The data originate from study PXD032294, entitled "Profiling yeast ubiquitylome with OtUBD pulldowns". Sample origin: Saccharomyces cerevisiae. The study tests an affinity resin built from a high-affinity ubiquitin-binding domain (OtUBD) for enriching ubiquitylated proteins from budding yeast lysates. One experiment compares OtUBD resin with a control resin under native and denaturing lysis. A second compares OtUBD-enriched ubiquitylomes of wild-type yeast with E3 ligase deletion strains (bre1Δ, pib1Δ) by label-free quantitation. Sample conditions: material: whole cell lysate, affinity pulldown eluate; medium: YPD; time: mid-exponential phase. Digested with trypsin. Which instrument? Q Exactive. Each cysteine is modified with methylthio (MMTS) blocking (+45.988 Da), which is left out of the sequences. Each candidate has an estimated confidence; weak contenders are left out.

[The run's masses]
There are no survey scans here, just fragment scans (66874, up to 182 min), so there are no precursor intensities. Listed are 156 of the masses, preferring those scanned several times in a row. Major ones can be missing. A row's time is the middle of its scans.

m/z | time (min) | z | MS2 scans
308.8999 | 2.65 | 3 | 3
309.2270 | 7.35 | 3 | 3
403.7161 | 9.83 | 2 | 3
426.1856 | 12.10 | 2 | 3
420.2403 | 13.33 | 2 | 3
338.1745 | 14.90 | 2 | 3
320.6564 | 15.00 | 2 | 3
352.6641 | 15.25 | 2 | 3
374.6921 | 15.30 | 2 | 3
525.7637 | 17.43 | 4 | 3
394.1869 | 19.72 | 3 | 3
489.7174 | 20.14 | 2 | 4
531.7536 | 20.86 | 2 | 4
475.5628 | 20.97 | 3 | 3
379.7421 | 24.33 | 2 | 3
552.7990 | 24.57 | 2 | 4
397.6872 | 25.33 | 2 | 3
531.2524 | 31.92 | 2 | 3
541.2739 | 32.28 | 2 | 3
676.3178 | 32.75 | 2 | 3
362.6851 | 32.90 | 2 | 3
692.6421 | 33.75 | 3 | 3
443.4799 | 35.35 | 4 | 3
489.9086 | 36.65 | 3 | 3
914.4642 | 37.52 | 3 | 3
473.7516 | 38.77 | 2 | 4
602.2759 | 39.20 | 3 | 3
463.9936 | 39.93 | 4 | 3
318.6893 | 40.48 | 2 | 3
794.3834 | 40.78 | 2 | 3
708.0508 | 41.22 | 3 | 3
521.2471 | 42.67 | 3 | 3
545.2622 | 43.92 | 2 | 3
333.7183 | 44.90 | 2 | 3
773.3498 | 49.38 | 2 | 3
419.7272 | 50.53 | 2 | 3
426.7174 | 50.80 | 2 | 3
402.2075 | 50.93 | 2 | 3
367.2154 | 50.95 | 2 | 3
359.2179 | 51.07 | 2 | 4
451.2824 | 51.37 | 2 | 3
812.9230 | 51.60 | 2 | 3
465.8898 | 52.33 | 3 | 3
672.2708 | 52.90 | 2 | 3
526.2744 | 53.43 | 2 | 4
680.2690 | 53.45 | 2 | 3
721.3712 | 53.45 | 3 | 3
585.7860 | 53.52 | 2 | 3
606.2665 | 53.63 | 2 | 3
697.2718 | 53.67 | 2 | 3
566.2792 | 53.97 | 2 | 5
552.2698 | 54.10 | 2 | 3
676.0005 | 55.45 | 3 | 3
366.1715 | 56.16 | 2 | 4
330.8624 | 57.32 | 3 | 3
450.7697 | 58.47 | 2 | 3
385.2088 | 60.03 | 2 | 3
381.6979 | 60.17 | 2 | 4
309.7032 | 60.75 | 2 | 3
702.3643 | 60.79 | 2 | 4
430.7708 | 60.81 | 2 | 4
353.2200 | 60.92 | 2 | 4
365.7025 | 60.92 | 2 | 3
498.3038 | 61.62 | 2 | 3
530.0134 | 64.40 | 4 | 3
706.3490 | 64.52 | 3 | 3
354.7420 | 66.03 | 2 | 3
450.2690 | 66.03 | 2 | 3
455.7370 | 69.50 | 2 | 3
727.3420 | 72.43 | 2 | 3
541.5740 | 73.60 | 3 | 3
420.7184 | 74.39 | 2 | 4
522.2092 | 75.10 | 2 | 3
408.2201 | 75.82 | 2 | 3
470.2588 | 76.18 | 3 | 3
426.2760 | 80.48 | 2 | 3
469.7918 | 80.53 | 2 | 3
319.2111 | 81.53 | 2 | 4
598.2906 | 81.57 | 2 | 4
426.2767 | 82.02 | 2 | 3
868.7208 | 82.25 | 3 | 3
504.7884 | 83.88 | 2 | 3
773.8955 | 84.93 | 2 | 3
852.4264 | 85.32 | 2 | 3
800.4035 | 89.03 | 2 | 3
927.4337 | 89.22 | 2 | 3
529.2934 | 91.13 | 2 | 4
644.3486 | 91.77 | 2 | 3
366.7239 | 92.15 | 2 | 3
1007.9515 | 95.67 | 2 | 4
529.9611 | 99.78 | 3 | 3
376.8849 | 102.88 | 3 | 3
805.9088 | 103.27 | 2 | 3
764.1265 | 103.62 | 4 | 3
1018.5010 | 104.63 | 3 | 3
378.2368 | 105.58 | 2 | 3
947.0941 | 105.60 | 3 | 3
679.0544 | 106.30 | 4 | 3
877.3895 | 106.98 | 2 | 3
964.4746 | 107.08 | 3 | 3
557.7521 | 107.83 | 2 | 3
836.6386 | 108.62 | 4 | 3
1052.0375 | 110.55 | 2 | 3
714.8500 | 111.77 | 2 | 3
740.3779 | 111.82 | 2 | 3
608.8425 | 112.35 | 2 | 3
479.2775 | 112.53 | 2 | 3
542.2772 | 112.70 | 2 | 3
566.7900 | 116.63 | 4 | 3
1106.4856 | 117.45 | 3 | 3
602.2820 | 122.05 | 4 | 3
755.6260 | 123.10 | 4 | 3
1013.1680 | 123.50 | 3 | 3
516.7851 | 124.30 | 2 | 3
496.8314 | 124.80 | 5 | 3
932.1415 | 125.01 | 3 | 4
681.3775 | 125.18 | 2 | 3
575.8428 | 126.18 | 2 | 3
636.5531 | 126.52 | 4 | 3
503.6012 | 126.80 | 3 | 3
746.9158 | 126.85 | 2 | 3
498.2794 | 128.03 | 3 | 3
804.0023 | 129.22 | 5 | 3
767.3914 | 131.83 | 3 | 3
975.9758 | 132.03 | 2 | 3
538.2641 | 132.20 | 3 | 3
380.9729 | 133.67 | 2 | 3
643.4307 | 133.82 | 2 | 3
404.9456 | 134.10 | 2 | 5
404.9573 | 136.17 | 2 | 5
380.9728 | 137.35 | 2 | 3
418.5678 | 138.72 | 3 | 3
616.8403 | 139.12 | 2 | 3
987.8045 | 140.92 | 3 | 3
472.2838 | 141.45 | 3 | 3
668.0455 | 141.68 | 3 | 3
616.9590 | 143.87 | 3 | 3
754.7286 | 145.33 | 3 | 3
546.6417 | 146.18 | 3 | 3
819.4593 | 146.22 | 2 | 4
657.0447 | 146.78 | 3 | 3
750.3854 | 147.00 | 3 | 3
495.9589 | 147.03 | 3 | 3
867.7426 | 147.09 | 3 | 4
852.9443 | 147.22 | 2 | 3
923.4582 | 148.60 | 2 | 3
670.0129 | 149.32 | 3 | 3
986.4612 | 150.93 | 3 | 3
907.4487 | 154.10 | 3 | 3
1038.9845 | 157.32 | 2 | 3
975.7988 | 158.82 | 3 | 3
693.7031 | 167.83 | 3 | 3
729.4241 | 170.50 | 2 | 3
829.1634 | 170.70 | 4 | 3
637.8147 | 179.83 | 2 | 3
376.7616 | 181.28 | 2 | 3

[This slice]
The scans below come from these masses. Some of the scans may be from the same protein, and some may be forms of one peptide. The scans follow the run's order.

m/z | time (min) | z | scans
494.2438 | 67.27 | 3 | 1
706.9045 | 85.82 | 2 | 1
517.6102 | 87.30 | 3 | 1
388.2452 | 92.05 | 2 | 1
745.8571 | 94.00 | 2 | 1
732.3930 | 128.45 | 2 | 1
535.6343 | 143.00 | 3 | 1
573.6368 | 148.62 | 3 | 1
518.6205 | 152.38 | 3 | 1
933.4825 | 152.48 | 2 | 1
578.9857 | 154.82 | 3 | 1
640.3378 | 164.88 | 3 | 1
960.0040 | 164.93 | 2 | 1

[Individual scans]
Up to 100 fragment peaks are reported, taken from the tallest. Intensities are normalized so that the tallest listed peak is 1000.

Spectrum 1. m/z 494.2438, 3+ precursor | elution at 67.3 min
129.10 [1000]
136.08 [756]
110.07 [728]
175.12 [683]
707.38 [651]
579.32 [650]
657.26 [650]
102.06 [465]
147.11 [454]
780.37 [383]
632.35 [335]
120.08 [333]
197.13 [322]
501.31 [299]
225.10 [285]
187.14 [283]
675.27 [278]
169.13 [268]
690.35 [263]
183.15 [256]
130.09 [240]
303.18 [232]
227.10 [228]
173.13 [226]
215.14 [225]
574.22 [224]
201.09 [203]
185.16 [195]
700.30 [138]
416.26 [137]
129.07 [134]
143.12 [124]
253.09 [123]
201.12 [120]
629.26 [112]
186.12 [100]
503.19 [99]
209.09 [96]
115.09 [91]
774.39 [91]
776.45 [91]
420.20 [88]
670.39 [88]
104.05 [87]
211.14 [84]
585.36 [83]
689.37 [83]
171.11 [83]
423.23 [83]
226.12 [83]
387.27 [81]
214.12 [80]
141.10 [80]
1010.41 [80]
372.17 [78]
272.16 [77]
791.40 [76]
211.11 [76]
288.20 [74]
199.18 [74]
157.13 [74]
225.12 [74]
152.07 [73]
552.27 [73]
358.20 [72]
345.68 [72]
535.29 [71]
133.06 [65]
What it could be:
- HDSYATVQYLQR (very strong)
Protein: Copper-transporting ATPase (CCC2, P38995)
Fragment matches:
  136.08 immonium Y
  110.07 immonium H
  175.12 y1
  707.38 y5
  579.32 y4
  657.26 b6-18
  225.10 a2
  675.27 b6
  690.35 y5-17
  303.18 y2
  574.22 b5
  416.26 y3
  253.09 b2
  503.19 b4
  272.16 ATV internal
  345.68 y5-17^2

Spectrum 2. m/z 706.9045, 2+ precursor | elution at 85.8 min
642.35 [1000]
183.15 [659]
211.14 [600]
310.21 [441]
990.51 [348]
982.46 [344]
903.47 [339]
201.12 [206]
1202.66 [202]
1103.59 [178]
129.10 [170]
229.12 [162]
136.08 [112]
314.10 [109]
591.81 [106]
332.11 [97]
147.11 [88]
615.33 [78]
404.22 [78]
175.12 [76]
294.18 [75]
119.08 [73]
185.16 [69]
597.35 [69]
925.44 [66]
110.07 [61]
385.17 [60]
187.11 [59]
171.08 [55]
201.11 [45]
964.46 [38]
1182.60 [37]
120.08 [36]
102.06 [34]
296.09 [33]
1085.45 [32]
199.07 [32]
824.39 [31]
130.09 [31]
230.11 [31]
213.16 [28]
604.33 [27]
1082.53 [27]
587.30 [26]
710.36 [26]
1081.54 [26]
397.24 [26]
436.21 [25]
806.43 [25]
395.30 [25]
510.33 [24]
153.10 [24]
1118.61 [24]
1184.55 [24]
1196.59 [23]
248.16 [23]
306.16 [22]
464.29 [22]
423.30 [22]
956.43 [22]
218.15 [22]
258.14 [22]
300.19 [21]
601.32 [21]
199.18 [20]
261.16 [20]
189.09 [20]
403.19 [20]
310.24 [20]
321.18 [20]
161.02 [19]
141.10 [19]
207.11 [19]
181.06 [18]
What it could be:
- PIVISPTTTVGEAK (very strong)
Protein: Inosine-5'-monophosphate dehydrogenase 3 (IMD3, P50095) (or a close relative)
Fragment matches:
  183.15 a2
  211.14 b2
  310.21 b3
  990.51 y10
  903.47 y9
  201.12 y2-17
  1202.66 y12
  1103.59 y11
  129.10 y1-18
  147.11 y1
  404.22 y4
  185.16 IV-28 internal
  102.06 immonium E
  130.09 y1-17
  213.16 IV internal
  604.33 y6
  587.30 y6-17
  397.24 VISP internal
  806.43 y8
  395.30 a4
  510.33 b5
  423.30 b4
  218.15 y2
  258.14 TVG internal
  300.19 VIS internal

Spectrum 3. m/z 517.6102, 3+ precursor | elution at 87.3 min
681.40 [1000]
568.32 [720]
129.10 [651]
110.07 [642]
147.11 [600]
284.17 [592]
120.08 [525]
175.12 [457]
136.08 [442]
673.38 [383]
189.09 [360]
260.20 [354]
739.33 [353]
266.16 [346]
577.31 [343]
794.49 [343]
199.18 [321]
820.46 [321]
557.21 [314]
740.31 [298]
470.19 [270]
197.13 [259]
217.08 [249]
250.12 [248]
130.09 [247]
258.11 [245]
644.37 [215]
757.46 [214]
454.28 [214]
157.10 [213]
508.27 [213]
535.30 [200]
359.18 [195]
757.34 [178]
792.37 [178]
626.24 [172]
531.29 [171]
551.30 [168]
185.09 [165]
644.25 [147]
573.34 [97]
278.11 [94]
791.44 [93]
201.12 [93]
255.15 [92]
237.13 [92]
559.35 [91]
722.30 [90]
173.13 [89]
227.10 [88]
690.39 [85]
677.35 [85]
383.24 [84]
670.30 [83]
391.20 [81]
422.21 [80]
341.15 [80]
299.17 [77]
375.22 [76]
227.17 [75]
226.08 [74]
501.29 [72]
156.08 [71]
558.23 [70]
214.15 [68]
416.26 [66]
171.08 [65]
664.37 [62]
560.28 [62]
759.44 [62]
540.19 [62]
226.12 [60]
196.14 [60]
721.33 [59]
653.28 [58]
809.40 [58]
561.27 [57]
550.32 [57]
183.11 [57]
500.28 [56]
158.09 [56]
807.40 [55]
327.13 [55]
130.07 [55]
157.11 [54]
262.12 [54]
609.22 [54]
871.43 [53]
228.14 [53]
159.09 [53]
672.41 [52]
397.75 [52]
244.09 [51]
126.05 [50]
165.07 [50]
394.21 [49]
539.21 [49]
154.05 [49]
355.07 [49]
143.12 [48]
What it could be:
- SPENESLILNAVHK (very strong)
Protein: Cytoplasmic export protein 1 (CEX1, Q12453)
Fragment matches:
  681.40 y6
  568.32 y5
  129.10 y1-18
  110.07 immonium H
  147.11 y1
  284.17 y2
  739.33 b7-18
  266.16 y2-18
  794.49 y7
  557.21 b5
  740.31 b7-17
  470.19 PENE internal
  130.09 y1-17
  454.28 y4
  157.10 a2
  757.34 b7
  626.24 b6-18
  551.30 y5-17
  185.09 b2
  644.25 b6
  383.24 y3
  670.30 PENESL internal
  422.21 NAVH internal
  341.15 PEN internal
  299.17 LNA internal
  664.37 y6-17
  540.19 b5-17
  397.75 y7^2
  539.21 b5-18

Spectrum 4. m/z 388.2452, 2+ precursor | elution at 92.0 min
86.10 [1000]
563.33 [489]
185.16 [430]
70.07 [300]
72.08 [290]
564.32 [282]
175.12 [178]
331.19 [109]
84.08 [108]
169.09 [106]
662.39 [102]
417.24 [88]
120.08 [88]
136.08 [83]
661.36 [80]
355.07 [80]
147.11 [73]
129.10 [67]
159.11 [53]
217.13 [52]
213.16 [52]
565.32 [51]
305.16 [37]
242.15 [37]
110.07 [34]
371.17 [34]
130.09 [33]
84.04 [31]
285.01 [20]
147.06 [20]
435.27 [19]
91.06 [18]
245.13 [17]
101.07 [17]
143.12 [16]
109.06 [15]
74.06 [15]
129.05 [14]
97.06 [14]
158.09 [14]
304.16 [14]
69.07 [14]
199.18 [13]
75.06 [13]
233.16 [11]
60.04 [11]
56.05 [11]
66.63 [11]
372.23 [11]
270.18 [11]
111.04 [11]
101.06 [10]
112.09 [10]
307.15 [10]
What it could be:
- LVGALFR (strong)
Protein: Peroxisomal biogenesis factor 8 (PEX8, P53248)
Fragment matches:
  86.10 immonium L/I
  563.33 y5
  185.16 a2
  72.08 immonium V
  175.12 y1
  662.39 y6
  120.08 immonium F
  213.16 b2
  305.16 y2-17
  242.15 GAL internal
  435.27 y3
  158.09 y1-17
  270.18 b3
  112.09 immonium R-17

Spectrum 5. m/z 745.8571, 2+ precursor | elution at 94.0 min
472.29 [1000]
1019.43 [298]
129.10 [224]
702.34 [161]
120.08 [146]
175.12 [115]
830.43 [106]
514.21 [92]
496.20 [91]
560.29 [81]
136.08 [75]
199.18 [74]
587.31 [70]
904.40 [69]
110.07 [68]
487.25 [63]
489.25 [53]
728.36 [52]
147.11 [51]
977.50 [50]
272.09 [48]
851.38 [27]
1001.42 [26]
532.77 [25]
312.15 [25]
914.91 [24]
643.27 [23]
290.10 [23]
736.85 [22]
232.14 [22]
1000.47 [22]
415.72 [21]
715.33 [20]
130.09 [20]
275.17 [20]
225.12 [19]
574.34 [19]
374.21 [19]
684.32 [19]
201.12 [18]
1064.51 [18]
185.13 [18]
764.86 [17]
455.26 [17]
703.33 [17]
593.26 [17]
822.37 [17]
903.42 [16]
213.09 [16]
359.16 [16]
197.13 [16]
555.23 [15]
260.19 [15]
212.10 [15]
What it could be:
- [Gln->pyro-Glu]-QLSDSFKDDPSLR (very strong)
Protein: Class E vacuolar protein-sorting machinery protein HSE1 (HSE1, P38753)
Fragment matches:
  472.29 y4
  1019.43 b9
  702.34 y6
  120.08 immonium F
  175.12 y1
  830.43 y7
  514.21 b5
  496.20 b5-18
  587.31 y5
  904.40 b8
  489.25 y8^2
  977.50 y8
  272.09 SDS-18 internal
  1001.42 b9-18
  532.77 y9^2
  312.15 b3
  643.27 b6-18
  290.10 SDS internal
  736.85 p-18^2
  415.72 y7^2
  225.12 b2
  684.32 y6-18
  201.12 LS internal
  455.26 y4-17
  593.26 b11-18^2
  213.09 DP internal
  359.16 KDD internal
  197.13 a2

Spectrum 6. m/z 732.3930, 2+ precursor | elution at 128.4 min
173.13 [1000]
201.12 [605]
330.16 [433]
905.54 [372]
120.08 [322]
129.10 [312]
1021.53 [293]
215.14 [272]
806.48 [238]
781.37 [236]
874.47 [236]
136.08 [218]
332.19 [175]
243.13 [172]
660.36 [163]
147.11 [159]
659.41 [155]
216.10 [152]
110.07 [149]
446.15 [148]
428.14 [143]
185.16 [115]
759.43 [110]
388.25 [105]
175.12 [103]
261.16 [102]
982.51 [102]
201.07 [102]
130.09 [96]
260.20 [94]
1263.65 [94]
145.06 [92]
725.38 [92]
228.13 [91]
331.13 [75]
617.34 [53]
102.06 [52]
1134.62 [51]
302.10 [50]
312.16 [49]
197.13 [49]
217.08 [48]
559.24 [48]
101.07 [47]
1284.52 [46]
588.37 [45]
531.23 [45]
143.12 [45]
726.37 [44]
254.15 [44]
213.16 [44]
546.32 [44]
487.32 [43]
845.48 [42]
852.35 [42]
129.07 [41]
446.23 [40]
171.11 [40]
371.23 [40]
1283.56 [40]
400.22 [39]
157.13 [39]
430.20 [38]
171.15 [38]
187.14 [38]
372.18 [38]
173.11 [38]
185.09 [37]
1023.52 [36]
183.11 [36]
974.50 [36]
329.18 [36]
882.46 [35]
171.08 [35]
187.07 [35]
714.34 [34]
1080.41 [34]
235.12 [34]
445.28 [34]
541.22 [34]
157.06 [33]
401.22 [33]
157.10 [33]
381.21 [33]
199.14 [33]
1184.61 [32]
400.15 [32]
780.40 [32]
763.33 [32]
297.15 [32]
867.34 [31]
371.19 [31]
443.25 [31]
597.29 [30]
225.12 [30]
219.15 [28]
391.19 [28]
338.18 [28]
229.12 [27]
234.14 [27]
What it could be:
- SIELFDVNTIANK (very strong)
Protein: Cytoplasmic export protein 1 (CEX1, Q12453)
Fragment matches:
  173.13 a2
  201.12 b2
  330.16 b3
  120.08 immonium F
  129.10 y1-18
  1021.53 y9
  215.14 TI internal
  874.47 y8
  332.19 y3
  243.13 IE internal
  660.36 y6
  147.11 y1
  216.10 NT internal
  759.43 y7
  261.16 y2
  130.09 y1-17
  1263.65 y11
  102.06 immonium E
  1134.62 y10
  312.16 b3-18
  197.13 TI-18 internal
  546.32 y5
  400.22 NTIA internal
  187.14 TI-28 internal
  183.11 b2-18
  329.18 NTI internal
  445.28 y4
  443.25 b4
  225.12 IE-18 internal

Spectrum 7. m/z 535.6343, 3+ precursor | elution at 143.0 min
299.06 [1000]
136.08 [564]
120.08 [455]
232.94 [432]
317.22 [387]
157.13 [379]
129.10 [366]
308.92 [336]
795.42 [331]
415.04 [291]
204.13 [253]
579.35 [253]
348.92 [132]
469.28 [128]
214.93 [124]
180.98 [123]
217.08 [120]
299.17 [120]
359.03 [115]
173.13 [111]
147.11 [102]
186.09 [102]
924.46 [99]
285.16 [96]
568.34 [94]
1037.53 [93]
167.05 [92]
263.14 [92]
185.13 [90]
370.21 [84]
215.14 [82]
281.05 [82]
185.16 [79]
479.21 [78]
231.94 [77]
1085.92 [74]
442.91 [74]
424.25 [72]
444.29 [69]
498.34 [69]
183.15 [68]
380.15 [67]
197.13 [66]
What it could be:
- ALNAVVLESEYVLGK (very strong)
Protein: Copper-transporting ATPase (CCC2, P38995)
Fragment matches:
  136.08 immonium Y
  317.22 y3
  157.13 a2
  129.10 y1-18
  795.42 y7
  204.13 y2
  579.35 y5
  469.28 b5
  299.17 b3
  147.11 y1
  924.46 y8
  285.16 NAV internal
  568.34 b6
  1037.53 y9
  185.13 b2
  370.21 b4
  479.21 SEYV internal
  380.15 SEY internal

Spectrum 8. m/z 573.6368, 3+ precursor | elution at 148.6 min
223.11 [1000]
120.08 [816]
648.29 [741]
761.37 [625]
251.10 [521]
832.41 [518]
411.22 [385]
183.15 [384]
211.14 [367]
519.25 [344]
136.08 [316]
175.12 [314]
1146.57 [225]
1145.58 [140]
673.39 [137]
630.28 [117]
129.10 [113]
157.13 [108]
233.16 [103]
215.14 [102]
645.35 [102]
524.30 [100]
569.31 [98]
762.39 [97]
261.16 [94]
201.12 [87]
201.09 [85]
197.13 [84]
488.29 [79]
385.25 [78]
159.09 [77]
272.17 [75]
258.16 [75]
What it could be:
- SYLPIAELAIENTER (very strong)
Protein: Mitochondrial division protein 1 (MDV1, P47025)
Fragment matches:
  223.11 a2
  648.29 y5
  761.37 y6
  251.10 b2
  832.41 y7
  411.22 PIAE internal
  183.15 LP-28 internal
  211.14 LP internal
  519.25 y4
  136.08 immonium Y
  175.12 y1
  1145.58 y10
  630.28 y5-18
  645.35 b6
  524.30 PIAEL internal
  201.09 AE internal

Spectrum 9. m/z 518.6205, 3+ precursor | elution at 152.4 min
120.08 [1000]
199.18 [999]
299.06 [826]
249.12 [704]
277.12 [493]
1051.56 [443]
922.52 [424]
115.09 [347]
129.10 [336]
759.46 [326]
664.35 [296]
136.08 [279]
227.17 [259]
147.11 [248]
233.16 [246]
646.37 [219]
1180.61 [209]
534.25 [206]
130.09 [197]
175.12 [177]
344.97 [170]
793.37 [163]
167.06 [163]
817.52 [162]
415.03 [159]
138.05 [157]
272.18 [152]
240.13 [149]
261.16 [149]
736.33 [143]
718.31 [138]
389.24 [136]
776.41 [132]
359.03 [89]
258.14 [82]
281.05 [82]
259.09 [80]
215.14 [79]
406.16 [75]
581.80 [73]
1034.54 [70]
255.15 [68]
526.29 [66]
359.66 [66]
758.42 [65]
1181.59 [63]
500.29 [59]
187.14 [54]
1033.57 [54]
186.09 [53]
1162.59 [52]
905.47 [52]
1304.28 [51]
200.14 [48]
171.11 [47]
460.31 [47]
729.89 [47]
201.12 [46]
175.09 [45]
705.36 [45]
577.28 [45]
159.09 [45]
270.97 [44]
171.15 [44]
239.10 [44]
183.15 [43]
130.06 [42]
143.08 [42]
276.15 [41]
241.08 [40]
What it could be:
- ILFEEYLEKLEK (very strong)
Protein: Cytoplasmic export protein 1 (CEX1, Q12453)
Fragment matches:
  120.08 immonium F
  199.18 a2
  249.12 FE-28 internal
  277.12 FE internal
  1051.56 y8
  922.52 y7
  129.10 y1-18
  759.46 y6
  664.35 y10^2
  136.08 immonium Y
  227.17 b2
  147.11 y1
  233.16 LF-28 internal
  646.37 y5
  1180.61 y9
  130.09 y1-17
  261.16 LF internal
  389.24 y3
  258.14 y2-18
  259.09 EE internal
  406.16 FEE internal
  581.80 y9-18^2
  1034.54 y8-17
  526.29 y8^2
  1162.59 y9-18
  276.15 y2
  241.08 EE-18 internal

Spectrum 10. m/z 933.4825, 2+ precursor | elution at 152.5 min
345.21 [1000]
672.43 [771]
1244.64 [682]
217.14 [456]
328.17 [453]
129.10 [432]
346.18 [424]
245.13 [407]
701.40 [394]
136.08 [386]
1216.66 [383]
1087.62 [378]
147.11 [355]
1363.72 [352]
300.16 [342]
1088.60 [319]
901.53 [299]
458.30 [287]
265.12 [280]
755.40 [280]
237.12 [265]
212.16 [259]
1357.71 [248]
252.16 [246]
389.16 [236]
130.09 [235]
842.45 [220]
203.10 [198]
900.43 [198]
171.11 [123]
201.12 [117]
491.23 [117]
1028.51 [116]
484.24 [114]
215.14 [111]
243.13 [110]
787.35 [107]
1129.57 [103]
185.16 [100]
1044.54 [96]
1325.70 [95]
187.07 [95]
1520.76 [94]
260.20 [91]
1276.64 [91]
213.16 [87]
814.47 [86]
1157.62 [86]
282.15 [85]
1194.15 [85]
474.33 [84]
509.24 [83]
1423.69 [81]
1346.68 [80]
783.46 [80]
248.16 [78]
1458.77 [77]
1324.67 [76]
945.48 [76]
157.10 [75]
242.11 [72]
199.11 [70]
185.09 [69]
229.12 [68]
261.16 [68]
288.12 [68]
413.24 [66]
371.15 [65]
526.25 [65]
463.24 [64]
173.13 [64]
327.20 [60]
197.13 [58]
What it could be:
- MLTYISDDLLNEIPTK (very strong)
Protein: Mitochondrial division protein 1 (MDV1, P47025)
Fragment matches:
  345.21 y3
  1244.64 y11
  217.14 a2
  328.17 b3-18
  129.10 y1-18
  346.18 b3
  245.13 b2
  136.08 immonium Y
  147.11 y1
  458.30 y4
  1357.71 y12
  130.09 y1-17
  491.23 b4-18
  1520.76 y13
  814.47 y7
  509.24 b4
  248.16 y2
  327.20 y3-18

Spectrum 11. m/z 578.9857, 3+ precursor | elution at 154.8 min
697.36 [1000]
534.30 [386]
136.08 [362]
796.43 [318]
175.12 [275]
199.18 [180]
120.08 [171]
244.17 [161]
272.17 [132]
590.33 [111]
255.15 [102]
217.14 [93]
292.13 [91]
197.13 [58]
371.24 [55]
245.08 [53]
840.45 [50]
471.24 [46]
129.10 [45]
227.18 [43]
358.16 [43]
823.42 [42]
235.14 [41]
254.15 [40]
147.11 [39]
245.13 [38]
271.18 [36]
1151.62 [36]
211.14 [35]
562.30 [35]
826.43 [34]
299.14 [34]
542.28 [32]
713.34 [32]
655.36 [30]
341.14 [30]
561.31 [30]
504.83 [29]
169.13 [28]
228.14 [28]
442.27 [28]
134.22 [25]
What it could be:
- LLDEIAANVVYYVPR (very strong)
Protein: Peroxisomal biogenesis factor 8 (PEX8, P53248)
Fragment matches:
  697.36 y5
  534.30 y4
  136.08 immonium Y
  796.43 y6
  175.12 y1
  199.18 a2
  272.17 y2
  255.15 y2-17
  197.13 VP internal
  371.24 y3
  245.08 DE internal
  840.45 b8
  471.24 b4
  227.18 b2
  358.16 LDE internal
  823.42 b8-17
  1151.62 y10
  169.13 VP-28 internal

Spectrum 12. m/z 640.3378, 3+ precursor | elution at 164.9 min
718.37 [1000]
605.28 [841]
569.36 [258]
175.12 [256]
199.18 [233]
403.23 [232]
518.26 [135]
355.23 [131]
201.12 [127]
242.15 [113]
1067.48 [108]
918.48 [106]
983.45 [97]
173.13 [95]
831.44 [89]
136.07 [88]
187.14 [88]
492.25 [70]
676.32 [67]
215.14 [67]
What it could be:
- LIQLTPSVCSIISDVER (very strong)
Protein: Copper-transporting ATPase (CCC2, P38995)
Fragment matches:
  718.37 y6
  605.28 y5
  569.36 b5
  175.12 y1
  199.18 a2
  403.23 y3
  518.26 y4
  355.23 b3
  201.12 SI internal
  242.15 IQ internal
  1067.48 y9
  918.48 y8
  173.13 SI-28 internal
  187.14 LT-28 internal
  215.14 LT internal

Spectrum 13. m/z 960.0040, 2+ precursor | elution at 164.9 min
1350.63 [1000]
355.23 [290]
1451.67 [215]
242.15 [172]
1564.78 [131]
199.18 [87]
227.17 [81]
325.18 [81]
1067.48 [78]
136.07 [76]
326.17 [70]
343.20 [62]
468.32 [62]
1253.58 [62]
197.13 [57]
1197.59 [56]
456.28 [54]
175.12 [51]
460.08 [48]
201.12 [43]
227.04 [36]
Same neutral mass as scan 12, at another charge and at about the same time. Recurring here: scan 12's b3, y1 and y9.
What it could be:
- LIQLTPSVCSIISDVER (strong)
Protein: Copper-transporting ATPase (CCC2, P38995)
Fragment matches:
  1350.63 y12
  355.23 b3
  1451.67 y13
  242.15 IQ internal
  199.18 a2
  227.17 b2
  325.18 QLT-18 internal
  1067.48 y9
  343.20 QLT internal
  468.32 b4
  1253.58 y11
  456.28 IQLT internal
  175.12 y1
  201.12 SI internal

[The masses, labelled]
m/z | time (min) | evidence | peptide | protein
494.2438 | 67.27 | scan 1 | HDSYATVQYLQR | CCC2
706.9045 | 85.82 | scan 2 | PIVISPTTTVGEAK | IMD3 (or a close relative)
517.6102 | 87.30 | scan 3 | SPENESLILNAVHK | CEX1
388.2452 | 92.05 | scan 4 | LVGALFR | PEX8
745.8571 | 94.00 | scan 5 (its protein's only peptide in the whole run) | [Gln->pyro-Glu]-QLSDSFKDDPSLR | HSE1 (rests on one peptide)
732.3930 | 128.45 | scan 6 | SIELFDVNTIANK | CEX1
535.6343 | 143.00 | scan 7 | ALNAVVLESEYVLGK | CCC2
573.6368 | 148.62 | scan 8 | SYLPIAELAIENTER | MDV1
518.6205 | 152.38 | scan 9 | ILFEEYLEKLEK | CEX1
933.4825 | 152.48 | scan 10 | MLTYISDDLLNEIPTK | MDV1
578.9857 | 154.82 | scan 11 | LLDEIAANVVYYVPR | PEX8
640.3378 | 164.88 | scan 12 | LIQLTPSVCSIISDVER | CCC2
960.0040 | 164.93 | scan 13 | LIQLTPSVCSIISDVER | CCC2

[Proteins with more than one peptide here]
- Scans 1, 7, 12 and 13: 3 peptides of Copper-transporting ATPase (CCC2, P38995). These scans cover residues 404-420, 688-702 and 767-778 of its 1004 residues.
- Scans 3, 6 and 9: 3 peptides of Cytoplasmic export protein 1 (CEX1, Q12453). These scans cover residues 52-65, 491-503 and 525-536 of its 761 residues.
- Scans 4 and 11: 2 peptides of Peroxisomal biogenesis factor 8 (PEX8, P53248). These scans cover residues 25-39 and 49-55 of its 589 residues.
- Scans 8 and 10: 2 peptides of Mitochondrial division protein 1 (MDV1, P47025). These scans cover residues 101-116 and 154-168 of its 714 residues.